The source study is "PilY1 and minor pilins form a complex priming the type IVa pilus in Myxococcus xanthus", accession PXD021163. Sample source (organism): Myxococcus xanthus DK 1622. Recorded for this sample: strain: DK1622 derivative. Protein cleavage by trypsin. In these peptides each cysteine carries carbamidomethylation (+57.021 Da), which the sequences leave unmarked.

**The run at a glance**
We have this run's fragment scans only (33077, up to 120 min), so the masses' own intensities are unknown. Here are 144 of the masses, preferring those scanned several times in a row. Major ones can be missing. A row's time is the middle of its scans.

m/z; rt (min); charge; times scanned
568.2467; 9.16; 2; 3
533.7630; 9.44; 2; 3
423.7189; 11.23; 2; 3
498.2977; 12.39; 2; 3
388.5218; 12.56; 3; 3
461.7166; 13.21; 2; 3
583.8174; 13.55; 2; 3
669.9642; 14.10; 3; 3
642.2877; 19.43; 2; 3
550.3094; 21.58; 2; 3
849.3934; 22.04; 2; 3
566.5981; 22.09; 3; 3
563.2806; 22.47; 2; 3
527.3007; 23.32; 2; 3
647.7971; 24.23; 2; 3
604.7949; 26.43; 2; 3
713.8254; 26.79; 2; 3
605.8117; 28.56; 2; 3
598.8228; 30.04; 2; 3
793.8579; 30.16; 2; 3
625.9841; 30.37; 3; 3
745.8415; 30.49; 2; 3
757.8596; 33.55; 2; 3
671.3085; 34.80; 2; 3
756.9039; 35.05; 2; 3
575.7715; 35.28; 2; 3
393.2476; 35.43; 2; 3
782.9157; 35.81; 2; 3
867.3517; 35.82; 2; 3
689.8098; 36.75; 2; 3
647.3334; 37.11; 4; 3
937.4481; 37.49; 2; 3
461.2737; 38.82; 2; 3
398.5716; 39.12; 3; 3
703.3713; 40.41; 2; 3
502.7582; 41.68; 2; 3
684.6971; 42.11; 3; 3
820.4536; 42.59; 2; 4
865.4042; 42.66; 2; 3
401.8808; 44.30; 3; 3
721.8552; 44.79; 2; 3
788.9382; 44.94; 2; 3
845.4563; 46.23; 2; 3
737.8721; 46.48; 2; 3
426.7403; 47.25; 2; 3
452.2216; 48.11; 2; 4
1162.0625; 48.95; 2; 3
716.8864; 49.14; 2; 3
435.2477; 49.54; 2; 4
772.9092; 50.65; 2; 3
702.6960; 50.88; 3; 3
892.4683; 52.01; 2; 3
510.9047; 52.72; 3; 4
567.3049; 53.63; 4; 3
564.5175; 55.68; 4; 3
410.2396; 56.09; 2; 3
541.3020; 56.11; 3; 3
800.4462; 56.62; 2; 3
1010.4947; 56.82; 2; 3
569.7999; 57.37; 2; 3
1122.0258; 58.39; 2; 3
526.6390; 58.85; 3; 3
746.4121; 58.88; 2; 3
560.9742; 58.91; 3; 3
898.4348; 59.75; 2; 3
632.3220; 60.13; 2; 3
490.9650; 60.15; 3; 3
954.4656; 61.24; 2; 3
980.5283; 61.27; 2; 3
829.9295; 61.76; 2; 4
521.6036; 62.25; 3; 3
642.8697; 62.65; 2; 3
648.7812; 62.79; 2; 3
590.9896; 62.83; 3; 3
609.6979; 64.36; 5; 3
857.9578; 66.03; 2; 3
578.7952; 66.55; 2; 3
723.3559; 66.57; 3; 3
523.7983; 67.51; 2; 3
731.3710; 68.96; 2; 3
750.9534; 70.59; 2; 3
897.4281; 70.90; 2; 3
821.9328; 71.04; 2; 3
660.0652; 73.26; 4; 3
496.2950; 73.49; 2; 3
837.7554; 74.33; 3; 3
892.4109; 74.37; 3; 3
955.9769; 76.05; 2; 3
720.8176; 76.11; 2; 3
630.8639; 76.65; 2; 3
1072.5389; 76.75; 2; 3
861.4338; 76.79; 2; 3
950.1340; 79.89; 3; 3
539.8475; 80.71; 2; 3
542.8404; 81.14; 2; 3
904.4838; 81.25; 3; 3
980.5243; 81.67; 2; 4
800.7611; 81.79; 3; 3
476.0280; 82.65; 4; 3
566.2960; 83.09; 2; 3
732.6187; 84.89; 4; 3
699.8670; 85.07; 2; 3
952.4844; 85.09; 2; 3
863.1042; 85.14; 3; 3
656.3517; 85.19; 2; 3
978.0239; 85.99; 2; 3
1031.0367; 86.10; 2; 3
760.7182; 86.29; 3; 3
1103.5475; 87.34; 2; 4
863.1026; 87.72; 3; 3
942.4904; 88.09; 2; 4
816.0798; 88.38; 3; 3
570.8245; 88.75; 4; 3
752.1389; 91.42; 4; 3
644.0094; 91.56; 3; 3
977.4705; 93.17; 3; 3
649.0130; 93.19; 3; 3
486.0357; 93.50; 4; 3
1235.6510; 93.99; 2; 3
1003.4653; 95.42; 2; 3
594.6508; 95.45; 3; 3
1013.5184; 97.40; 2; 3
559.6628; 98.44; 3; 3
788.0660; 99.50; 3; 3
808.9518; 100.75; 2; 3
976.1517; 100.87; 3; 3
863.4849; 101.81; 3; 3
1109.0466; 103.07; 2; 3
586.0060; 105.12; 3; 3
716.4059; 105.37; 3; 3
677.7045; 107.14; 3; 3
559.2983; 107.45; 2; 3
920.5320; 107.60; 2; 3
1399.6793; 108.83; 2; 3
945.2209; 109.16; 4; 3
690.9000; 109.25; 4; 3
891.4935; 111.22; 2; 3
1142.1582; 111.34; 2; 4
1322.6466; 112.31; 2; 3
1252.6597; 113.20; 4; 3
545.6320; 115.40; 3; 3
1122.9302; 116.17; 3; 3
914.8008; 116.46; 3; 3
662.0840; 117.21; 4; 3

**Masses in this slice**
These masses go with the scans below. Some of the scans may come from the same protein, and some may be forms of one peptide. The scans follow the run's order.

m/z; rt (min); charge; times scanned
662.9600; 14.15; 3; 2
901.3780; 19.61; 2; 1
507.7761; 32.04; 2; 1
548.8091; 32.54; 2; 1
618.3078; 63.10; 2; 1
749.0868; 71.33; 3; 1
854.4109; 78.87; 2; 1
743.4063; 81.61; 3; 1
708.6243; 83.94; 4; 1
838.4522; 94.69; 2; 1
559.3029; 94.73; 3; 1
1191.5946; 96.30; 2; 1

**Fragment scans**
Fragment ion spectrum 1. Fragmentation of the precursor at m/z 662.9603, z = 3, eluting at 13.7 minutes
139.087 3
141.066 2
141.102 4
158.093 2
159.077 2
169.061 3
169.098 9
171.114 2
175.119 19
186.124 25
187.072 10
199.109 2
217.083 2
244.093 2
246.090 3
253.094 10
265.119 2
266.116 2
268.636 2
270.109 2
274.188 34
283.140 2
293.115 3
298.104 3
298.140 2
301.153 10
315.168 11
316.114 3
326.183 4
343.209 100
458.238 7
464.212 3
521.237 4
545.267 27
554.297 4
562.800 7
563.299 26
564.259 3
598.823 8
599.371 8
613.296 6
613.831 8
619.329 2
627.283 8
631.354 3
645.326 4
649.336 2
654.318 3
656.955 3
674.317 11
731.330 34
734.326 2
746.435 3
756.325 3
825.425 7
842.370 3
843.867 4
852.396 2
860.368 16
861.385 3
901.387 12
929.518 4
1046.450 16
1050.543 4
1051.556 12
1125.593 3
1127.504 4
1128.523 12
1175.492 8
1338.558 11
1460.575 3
Interpretation: GKDGYKYEGEEGESDPAR (prob. 99%)
Source protein: 1,4-dihydroxy-2-naphthoyl-CoA synthase (menB, Q1D7L6)
Marked peaks: y1-NH3 (158.093) | internal-EG-CO (159.077) | internal-EG-H2O (169.061) | b2-NH3 (169.098) | y1 (175.119) | b2 (186.124) | internal-EG (187.072) | internal-ES (217.083) | internal-YE-CO (265.119) | b3-H2O (283.140) | internal-YE (293.115) | internal-EGE-H2O (298.104) | b3 (301.153) | internal-EGE (316.114) | y3-NH3 (326.183) | y3 (343.209) | y4 (458.238) | b5 (521.237) | y5 (545.267) | b10++ (564.259) | b6 (649.336) | p-H2O+++ (656.955) | y6 (674.317) | y7 (731.330) | b14-H2O++ (756.325) | y8-H2O (842.370) | y15++ (843.867) | y8 (860.368) | y16++ (901.387) | y10 (1046.450) | b10 (1127.504) | y11 (1175.492) | y12 (1338.558)

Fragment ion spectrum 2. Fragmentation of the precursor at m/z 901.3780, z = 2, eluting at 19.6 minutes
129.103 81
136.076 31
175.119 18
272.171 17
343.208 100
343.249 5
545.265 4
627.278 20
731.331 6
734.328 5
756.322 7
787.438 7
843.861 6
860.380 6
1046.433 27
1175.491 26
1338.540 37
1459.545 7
Relative to scan 1, this peptide measures about 185.12 Da lighter. The peaks in common include that scan's y3, y5, y7, y8, y10, y11, y12 and y15++.
Interpretation: DGYKYEGEEGESDPAR (prob. 99%)
Source protein: 1,4-dihydroxy-2-naphthoyl-CoA synthase (menB, Q1D7L6)
Marked peaks: imm. Y (136.076) | y1 (175.119) | y3 (343.208) | y5 (545.265) | b5 (627.278) | y7 (731.331) | b6 (756.322) | y15++ (843.861) | y8 (860.380) | y10 (1046.433) | y11 (1175.491) | y12 (1338.540) | b13 (1459.545)

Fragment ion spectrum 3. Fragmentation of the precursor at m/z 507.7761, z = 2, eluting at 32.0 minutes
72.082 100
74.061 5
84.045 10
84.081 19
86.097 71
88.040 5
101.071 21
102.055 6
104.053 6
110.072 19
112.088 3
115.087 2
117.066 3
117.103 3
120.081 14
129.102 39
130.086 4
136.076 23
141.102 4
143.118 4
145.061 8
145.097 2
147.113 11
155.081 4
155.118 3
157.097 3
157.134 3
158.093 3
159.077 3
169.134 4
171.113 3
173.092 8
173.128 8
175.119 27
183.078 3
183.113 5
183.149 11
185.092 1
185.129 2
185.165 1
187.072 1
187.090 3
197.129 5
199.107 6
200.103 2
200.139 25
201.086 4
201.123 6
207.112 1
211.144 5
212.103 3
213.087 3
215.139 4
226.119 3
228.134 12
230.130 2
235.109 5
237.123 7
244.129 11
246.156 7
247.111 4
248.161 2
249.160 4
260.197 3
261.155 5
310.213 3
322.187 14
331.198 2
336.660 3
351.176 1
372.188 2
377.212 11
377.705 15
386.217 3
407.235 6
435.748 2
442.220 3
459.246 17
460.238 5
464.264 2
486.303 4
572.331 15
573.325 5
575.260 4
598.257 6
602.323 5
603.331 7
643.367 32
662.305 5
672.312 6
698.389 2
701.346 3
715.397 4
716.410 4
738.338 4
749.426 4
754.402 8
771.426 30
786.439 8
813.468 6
Interpretation: SGVQALHFR (prob. 99%)
Source protein: RibD domain protein (MXAN_1801, Q1DBC6)
Marked peaks: imm. V (72.082) | imm. Q-NH3 (84.045) | imm. L/I (86.097) | imm. Q (101.071) | imm. H (110.072) | imm. R-NH3 (112.088) | a2 (117.066) | imm. F (120.081) | internal-GV-CO (129.102) | b2 (145.061) | internal-GV (157.097) | internal-AL-CO (157.134) | y1-NH3 (158.093) | y1 (175.119) | internal-AL (185.129) | internal-QA (200.103) | internal-VQ-CO (200.139) | b3-H2O (226.119) | internal-VQ (228.134) | b3 (244.129) | y2 (322.187) | b4 (372.188) | y6-NH3++ (377.705) | y6++ (386.217) | y7++ (435.748) | y3-NH3 (442.220) | y3 (459.246) | y8++ (464.264) | y4 (572.331) | y5 (643.367) | y6-NH3 (754.402) | y6 (771.426)

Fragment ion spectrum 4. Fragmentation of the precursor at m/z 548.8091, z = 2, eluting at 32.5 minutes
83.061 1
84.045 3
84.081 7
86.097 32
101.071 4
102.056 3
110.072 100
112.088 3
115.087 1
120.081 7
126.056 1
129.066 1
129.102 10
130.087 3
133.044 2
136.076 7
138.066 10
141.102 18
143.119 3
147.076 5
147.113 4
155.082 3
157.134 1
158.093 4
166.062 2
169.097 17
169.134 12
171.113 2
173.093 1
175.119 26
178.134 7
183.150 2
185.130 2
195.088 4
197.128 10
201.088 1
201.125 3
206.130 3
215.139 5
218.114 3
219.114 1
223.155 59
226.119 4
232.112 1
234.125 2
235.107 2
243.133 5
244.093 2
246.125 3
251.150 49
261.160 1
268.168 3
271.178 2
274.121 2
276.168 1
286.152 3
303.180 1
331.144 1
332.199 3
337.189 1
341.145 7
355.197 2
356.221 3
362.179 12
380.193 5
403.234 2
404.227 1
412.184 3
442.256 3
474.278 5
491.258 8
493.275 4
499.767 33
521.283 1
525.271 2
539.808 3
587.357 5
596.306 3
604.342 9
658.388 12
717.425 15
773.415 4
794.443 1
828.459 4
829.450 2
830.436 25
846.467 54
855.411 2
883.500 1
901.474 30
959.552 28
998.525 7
Interpretation: HLELLSTQR (prob. 99%)
Source protein: RibD domain protein (MXAN_1801, Q1DBC6)
Marked peaks: imm. E-H2O (84.045) | imm. L/I (86.097) | imm. Q (101.071) | imm. E (102.056) | imm. H (110.072) | imm. R-NH3 (112.088) | y1-NH3 (158.093) | y1 (175.119) | internal-LS (201.125) | internal-LE-CO (215.139) | a2 (223.155) | internal-LE (243.133) | b2 (251.150) | y2-NH3 (286.152) | y2 (303.180) | internal-LEL (356.221) | b3-H2O (362.179) | b3 (380.193) | y3 (404.227) | y4 (491.258) | b4 (493.275) | p-H2O++ (539.808) | y5 (604.342) | y6 (717.425) | b7 (794.443) | y7-H2O (828.459) | y7-NH3 (829.450) | y7 (846.467) | y8 (959.552)
Likely also present: VPAGDALAVER (2+, m/z 549.30): b2 (197.128) | b3 (268.168) | y6 (658.388) | y7 (773.415) | y8 (830.436) | y9 (901.474) | y10 (998.525)

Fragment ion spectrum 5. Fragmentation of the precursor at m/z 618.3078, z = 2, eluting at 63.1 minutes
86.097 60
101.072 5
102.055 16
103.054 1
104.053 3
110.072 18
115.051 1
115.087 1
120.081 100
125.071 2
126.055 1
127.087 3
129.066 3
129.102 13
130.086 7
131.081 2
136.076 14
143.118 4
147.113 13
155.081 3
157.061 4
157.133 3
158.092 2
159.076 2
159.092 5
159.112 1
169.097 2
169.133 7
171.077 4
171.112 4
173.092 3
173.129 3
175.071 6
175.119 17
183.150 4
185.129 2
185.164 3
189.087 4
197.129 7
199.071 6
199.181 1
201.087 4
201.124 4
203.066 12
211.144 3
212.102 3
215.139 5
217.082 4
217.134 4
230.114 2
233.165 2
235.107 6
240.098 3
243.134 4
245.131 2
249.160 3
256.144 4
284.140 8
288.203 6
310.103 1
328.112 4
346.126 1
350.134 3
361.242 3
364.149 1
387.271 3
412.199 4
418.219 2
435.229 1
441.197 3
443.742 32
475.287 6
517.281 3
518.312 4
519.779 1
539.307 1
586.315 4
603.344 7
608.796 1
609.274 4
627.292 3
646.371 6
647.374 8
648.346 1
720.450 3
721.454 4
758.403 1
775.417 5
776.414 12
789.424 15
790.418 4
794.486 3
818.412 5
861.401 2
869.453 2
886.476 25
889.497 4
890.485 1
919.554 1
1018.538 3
Interpretation: SDFPWQNTIK (prob. 99%)
Source protein: RibD domain protein (MXAN_1801, Q1DBC6)
Marked peaks: imm. L/I (86.097) | imm. Q (101.072) | imm. F (120.081) | y1-H2O (129.102) | y1-NH3 (130.086) | y1 (147.113) | imm. W (159.092) | a2 (175.071) | internal-TI-H2O (197.129) | b2 (203.066) | internal-TI (215.139) | internal-PW-CO (256.144) | internal-PW (284.140) | b3 (350.134) | y3 (361.242) | internal-PWQ (412.199) | y7-NH3++ (435.229) | y7++ (443.742) | y4 (475.287) | y8++ (517.281) | y5-NH3 (586.315) | y5 (603.344) | internal-PWQNT (627.292) | y6 (789.424) | y7-NH3 (869.453) | y7 (886.476)

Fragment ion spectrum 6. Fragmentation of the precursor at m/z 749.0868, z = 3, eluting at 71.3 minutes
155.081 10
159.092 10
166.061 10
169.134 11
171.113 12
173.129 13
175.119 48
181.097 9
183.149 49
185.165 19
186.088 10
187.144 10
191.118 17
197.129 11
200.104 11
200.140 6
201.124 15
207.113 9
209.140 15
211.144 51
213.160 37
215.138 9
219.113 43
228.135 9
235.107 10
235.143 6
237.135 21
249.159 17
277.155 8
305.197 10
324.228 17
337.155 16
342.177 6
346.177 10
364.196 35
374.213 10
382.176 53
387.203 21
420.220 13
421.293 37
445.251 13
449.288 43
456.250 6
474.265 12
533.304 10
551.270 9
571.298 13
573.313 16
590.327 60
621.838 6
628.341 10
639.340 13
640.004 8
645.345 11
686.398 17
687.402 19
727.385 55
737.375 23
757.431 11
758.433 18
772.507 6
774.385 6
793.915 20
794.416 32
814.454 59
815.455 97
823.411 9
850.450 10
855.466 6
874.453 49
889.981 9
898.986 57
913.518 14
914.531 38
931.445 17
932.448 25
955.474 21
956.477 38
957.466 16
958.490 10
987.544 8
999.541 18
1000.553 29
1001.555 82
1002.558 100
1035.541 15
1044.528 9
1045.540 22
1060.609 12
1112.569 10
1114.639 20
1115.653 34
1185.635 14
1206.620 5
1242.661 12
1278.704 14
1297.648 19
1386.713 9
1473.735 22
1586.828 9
Interpretation: IVVHPIISGSGPTLFHGLSSAR (prob. 99%)
Source protein: RibD domain protein (MXAN_1801, Q1DBC6)
Marked peaks: y1 (175.119) | a2 (185.165) | b2 (213.160) | internal-PII (324.228) | y7++ (364.196) | y4 (420.220) | a4 (421.293) | b4 (449.288) | y5 (533.304) | y6 (590.327) | y12++ (621.838) | y19+++ (645.345) | b14++ (686.398) | y7 (727.385) | y15++ (737.375) | b7 (772.507) | y16++ (793.915) | y16++ isotope (794.416) | y8 (874.453) | y18-H2O++ (889.981) | y18++ (898.986) | b18++ (913.518) | y9 (987.544) | b20++ (1000.553) | b11 (1060.609) | y11 (1185.635) | y12 (1242.661) | y14 (1386.713) | y15 (1473.735) | y16 (1586.828)
Likely also present: FAYLSVGALQAAQR (2+, m/z 747.91): b2 (219.113) | y3 (374.213) | b3 (382.176) | y4 (445.251) | y5 (573.313) | y7 (757.431) | y8 (814.454)

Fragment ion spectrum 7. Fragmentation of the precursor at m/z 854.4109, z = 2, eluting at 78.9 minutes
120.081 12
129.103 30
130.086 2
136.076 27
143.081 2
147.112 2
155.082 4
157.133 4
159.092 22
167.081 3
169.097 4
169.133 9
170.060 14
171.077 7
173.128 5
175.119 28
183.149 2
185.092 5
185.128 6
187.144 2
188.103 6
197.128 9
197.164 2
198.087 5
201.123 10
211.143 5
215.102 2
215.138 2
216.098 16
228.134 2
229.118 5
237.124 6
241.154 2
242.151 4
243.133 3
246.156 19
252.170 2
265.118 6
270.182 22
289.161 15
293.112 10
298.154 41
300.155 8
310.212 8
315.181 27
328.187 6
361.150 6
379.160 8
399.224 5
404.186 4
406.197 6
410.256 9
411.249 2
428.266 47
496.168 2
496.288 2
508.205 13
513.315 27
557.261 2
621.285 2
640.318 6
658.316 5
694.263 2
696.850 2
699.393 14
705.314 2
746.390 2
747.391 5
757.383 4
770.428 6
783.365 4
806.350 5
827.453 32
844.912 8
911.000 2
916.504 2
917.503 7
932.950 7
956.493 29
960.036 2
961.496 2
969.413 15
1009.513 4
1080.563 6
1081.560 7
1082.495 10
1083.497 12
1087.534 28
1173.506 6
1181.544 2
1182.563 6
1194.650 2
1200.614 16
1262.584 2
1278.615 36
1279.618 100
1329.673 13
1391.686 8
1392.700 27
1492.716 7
Interpretation: NTYELMEGAWPAVAR (prob. 99%)
Source protein: RibD domain protein (MXAN_1801, Q1DBC6)
Marked peaks: imm. Y (136.076) | imm. W (159.092) | y1 (175.119) | a2 (188.103) | b2-H2O (198.087) | b2 (216.098) | internal-AVA (242.151) | y2 (246.156) | b3-H2O (361.150) | b3 (379.160) | internal-YEL (406.197) | y5-NH3 (496.288) | b4 (508.205) | y5 (513.315) | b5 (621.285) | y6 (699.393) | y7 (770.428) | y8 (827.453) | y9 (956.493) | y10 (1087.534) | y11 (1200.614) | y12 (1329.673) | y13 (1492.716)
Likely also present: VDLALLADADGVHVGDEDVPAEDAR (3+, m/z 854.75): b2 (215.102) | b3 (328.187) | b4 (399.224) | y6 (658.316) | y7 (757.383) | y11 (1173.506)

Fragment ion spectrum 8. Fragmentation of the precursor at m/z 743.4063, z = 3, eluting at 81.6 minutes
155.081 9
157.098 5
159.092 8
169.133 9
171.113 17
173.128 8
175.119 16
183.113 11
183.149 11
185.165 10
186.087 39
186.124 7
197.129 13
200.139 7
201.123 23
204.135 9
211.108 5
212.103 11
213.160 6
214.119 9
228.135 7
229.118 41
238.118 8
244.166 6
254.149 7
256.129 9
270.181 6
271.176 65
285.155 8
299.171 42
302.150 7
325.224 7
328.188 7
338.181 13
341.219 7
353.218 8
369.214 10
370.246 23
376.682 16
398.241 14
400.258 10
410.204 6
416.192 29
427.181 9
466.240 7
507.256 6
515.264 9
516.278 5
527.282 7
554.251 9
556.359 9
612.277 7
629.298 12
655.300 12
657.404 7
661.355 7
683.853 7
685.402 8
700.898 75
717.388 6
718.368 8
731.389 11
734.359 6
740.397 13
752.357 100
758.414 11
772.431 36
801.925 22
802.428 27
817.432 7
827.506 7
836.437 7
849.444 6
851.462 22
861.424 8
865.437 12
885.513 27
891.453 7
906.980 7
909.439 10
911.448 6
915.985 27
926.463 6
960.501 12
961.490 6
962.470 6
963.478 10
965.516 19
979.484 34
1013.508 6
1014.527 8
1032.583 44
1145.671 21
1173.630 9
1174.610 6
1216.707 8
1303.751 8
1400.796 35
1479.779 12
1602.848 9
Interpretation: GAGLVEVSDPSALFLSERPVGK (prob. 90%)
Source protein: DNA repair protein RadA (radA, Q1DCW0)
Marked peaks: b3 (186.087) | y2-H2O (186.124) | y2 (204.135) | internal-PSA-H2O (238.118) | internal-PVG (254.149) | internal-PSA (256.129) | internal-GLV (270.181) | a4 (271.176) | b4 (299.171) | internal-VEV (328.188) | internal-AGLV (341.219) | internal-PSAL (369.214) | a5 (370.246) | b5 (398.241) | y4 (400.258) | b6 (527.282) | y5 (556.359) | y6 (685.402) | y13++ (700.898) | y14++ (758.414) | y7 (772.431) | y15++ (801.925) | y15++ isotope (802.428) | y16++ (851.462) | y8 (885.513) | y17-H2O++ (906.980) | y17++ (915.985) | y18++ (965.516) | y9 (1032.583) | y10 (1145.671) | y11 (1216.707) | y12 (1303.751) | y13 (1400.796) | y15 (1602.848)
Likely also present: GLGHTGGTLDKLESIPGFNVNLPTSEYR (4+, m/z 743.88): b2 (171.113) | y1 (175.119) | b3 (228.135) | y2 (338.181) | b5 (466.240) | y6 (752.357) | y7 (865.437) | b10 (909.439) | y8 (979.484) | b15 (1479.779)

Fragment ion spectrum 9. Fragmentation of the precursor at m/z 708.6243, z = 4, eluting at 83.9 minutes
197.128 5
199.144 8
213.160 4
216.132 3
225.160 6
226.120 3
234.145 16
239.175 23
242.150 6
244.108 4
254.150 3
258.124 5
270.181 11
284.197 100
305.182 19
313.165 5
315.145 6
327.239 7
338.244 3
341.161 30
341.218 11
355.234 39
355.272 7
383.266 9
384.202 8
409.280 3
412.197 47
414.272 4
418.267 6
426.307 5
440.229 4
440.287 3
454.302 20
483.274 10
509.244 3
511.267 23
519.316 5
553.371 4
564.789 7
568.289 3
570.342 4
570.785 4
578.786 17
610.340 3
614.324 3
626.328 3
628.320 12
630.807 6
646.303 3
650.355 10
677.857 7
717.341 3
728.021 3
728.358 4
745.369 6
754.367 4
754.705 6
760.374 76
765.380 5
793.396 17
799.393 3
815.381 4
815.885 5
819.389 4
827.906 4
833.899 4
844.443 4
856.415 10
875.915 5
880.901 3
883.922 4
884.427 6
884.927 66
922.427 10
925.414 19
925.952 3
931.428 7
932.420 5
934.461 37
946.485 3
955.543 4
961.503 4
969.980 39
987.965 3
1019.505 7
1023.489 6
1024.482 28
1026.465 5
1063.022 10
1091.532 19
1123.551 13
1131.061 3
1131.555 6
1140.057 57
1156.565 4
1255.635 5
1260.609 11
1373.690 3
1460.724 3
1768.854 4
Interpretation: AVIAVVPGWAVGGGHSLHVVCDMTIASK (prob. 99%)
Source protein: 1,4-dihydroxy-2-naphthoyl-CoA synthase (menB, Q1D7L6)
Marked peaks: internal-VP (197.128) | internal-VV (199.144) | internal-VI (213.160) | y2-H2O (216.132) | y2 (234.145) | internal-GW (244.108) | internal-VPG (254.150) | internal-WA (258.124) | internal-AVV (270.181) | b3 (284.197) | y3 (305.182) | internal-GWA (315.145) | a4 (327.239) | internal-PGW (341.161) | b4 (355.234) | internal-VIAV (383.266) | internal-PGWA (412.197) | y4 (418.267) | a5 (426.307) | internal-VPGW (440.229) | b5 (454.302) | internal-PGWAV (511.267) | y5 (519.316) | b6 (553.371) | internal-PGWAVG (568.289) | y11++ (630.807) | y6 (650.355) | y21+++ (728.021) | y21+++ isotope (728.358) | y22+++ (760.374) | y7 (765.380) | y23+++ (793.396) | y14++ (799.393) | y15-NH3++ (819.389) | y15++ (827.906) | y16++ (856.415) | y17-H2O++ (875.915) | y17++ (884.927) | y8 (925.414) | y18-NH3++ (925.952) | y18++ (934.461) | y19++ (969.980) | y9 (1024.482) | y20++ (1063.022) | y21++ (1091.532) | y10 (1123.551) | y22-H2O++ (1131.061) | y22-H2O++ isotope (1131.555) | y22++ (1140.057) | y11 (1260.609) | y12 (1373.690) | y13 (1460.724) | y17 (1768.854)

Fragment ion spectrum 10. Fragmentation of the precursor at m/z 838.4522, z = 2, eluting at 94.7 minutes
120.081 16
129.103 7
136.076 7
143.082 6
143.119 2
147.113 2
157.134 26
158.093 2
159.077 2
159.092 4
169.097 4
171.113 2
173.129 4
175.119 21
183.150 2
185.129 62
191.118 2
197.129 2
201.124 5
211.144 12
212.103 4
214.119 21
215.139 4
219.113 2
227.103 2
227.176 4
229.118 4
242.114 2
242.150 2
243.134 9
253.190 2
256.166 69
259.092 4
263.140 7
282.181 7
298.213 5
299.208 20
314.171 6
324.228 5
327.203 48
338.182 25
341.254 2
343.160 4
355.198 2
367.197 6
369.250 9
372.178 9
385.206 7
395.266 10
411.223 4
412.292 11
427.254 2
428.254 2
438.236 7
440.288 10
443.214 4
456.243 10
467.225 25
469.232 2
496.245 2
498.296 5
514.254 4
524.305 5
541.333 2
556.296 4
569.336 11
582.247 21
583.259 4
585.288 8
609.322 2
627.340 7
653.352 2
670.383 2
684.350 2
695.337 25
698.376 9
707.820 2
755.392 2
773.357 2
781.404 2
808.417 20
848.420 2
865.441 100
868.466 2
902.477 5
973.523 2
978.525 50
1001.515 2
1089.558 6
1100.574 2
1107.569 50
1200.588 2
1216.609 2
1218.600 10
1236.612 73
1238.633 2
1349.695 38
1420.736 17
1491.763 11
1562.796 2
Interpretation: LAAALEELGLIDEYR (prob. 99%)
Source protein: RibD domain protein (MXAN_1801, Q1DBC6)
Marked peaks: imm. Y (136.076) | internal-AA (143.082) | internal-LG-CO (143.119) | a2 (157.134) | y1-NH3 (158.093) | internal-LG (171.113) | y1 (175.119) | b2 (185.129) | internal-ID-CO (201.124) | internal-AAA (214.119) | internal-LE-CO (215.139) | internal-LI (227.176) | internal-ID (229.118) | internal-LE (243.134) | b3 (256.166) | internal-EE (259.092) | a4 (299.208) | internal-ALE (314.171) | b4 (327.203) | y2 (338.182) | internal-LEE (372.178) | internal-AALE (385.206) | a5 (412.292) | b5 (440.288) | internal-ALEE (443.214) | y3 (467.225) | a6 (541.333) | b6 (569.336) | y4 (582.247) | y5 (695.337) | b7 (698.376) | y6 (808.417) | y7-NH3 (848.420) | y7 (865.441) | y8 (978.525) | y9-H2O (1089.558) | y9 (1107.569) | y10-H2O (1218.600) | y10 (1236.612) | y11 (1349.695) | y12 (1420.736) | y13 (1491.763) | y14 (1562.796)

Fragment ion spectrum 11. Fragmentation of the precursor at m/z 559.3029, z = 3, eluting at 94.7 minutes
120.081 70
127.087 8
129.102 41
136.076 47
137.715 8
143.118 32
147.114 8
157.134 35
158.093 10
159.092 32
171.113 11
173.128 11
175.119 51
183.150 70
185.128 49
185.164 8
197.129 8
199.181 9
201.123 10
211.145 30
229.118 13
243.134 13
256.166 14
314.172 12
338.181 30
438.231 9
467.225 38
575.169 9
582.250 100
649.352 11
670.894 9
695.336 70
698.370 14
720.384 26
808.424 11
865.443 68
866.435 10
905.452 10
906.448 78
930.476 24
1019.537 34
The same neutral mass as scan 10, in a different charge state and at about the same time. The peaks in common include scan 10's b7, y1, y2, y3, y4, y5, y6 and y7.
Interpretation: LAAALEELGLIDEYR (prob. 99%)
Source protein: RibD domain protein (MXAN_1801, Q1DBC6)
Marked peaks: imm. Y (136.076) | internal-LG-CO (143.118) | a2 (157.134) | y1-NH3 (158.093) | internal-LG (171.113) | y1 (175.119) | b2 (185.128) | internal-ID-CO (201.123) | internal-ID (229.118) | internal-LE (243.134) | b3 (256.166) | internal-ALE (314.172) | y2 (338.181) | y3 (467.225) | y4 (582.250) | y5 (695.336) | b7 (698.370) | y6 (808.424) | y7 (865.443)

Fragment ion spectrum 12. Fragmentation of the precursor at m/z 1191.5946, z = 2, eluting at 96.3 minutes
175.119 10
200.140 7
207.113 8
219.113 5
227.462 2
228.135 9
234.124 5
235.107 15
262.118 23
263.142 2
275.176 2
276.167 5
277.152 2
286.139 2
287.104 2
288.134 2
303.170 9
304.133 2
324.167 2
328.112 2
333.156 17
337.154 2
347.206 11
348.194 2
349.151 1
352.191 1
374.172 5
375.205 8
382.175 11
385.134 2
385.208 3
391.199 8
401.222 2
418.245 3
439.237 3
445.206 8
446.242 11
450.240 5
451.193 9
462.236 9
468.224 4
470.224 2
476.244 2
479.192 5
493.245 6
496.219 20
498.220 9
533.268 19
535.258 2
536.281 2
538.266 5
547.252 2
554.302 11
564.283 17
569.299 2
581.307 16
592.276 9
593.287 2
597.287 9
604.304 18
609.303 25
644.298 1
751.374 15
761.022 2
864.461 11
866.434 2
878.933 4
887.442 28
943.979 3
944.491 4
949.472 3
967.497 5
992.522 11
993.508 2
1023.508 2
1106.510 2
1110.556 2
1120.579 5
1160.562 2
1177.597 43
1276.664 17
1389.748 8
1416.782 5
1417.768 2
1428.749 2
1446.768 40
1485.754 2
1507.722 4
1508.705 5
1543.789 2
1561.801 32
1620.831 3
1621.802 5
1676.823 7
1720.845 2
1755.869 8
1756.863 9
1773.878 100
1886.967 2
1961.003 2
Interpretation: YAFNLPDDGLVGQQLFAGEATR (prob. 99%)
Source protein: 1,4-dihydroxy-2-naphthoyl-CoA synthase (menB, Q1D7L6)
Marked peaks: y1 (175.119) | internal-NL-CO (200.140) | a2 (207.113) | internal-AF (219.113) | internal-NL (228.135) | internal-FN-CO (234.124) | b2 (235.107) | internal-FN (262.118) | y2 (276.167) | internal-DGL (286.139) | internal-PDD (328.112) | internal-AFN (333.156) | y3 (347.206) | internal-FNL (375.205) | b3 (382.175) | internal-PDDG (385.134) | internal-DGLV (385.208) | internal-AFNL (446.242) | a4 (468.224) | y4 (476.244) | b4-NH3 (479.192) | b4 (496.219) | internal-PDDGL (498.220) | y5 (533.268) | a5 (581.307) | b5-NH3 (592.276) | internal-PDDGLV (597.287) | y6 (604.304) | b5 (609.303) | y7 (751.374) | y8 (864.461) | y17-NH3++ (878.933) | y17++ (887.442) | y18++ (943.979) | y9 (992.522) | b10 (1106.510) | y10 (1120.579) | y11-NH3 (1160.562) | y11 (1177.597) | y12 (1276.664) | y13 (1389.748) | y14-H2O (1428.749) | y14 (1446.768) | y15-H2O (1543.789) | y15 (1561.801) | y16 (1676.823) | y17-H2O (1755.869) | y17-NH3 (1756.863) | y17 (1773.878) | y18 (1886.967)

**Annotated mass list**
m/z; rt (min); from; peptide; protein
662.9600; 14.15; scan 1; GKDGYKYEGEEGESDPAR; menB
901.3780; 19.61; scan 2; DGYKYEGEEGESDPAR; menB
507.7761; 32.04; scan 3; SGVQALHFR; RibD domain protein (Q1DBC6)
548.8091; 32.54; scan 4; HLELLSTQR; RibD domain protein (Q1DBC6)
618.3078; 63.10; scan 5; SDFPWQNTIK; RibD domain protein (Q1DBC6)
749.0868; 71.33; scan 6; IVVHPIISGSGPTLFHGLSSAR; RibD domain protein (Q1DBC6)
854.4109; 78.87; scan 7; NTYELMEGAWPAVAR; RibD domain protein (Q1DBC6)
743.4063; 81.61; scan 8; GAGLVEVSDPSALFLSERPVGK; radA
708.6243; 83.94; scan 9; AVIAVVPGWAVGGGHSLHVVCDMTIASK; menB
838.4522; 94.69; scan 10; LAAALEELGLIDEYR; RibD domain protein (Q1DBC6)
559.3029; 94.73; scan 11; LAAALEELGLIDEYR; RibD domain protein (Q1DBC6)
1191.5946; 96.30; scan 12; YAFNLPDDGLVGQQLFAGEATR; menB

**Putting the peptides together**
- Scans 1, 2, 9 and 12: 4 peptides of 1,4-dihydroxy-2-naphthoyl-CoA synthase (menB, Q1D7L6). These scans cover residues 96-113, 132-159 and 246-267 of its 297 residues.
- Scans 3, 4, 5, 6, 7, 10 and 11: 6 peptides of RibD domain protein (MXAN_1801, Q1DBC6). These scans cover residues 46-60, 88-97, 124-169 and 172-180 of its 184 residues.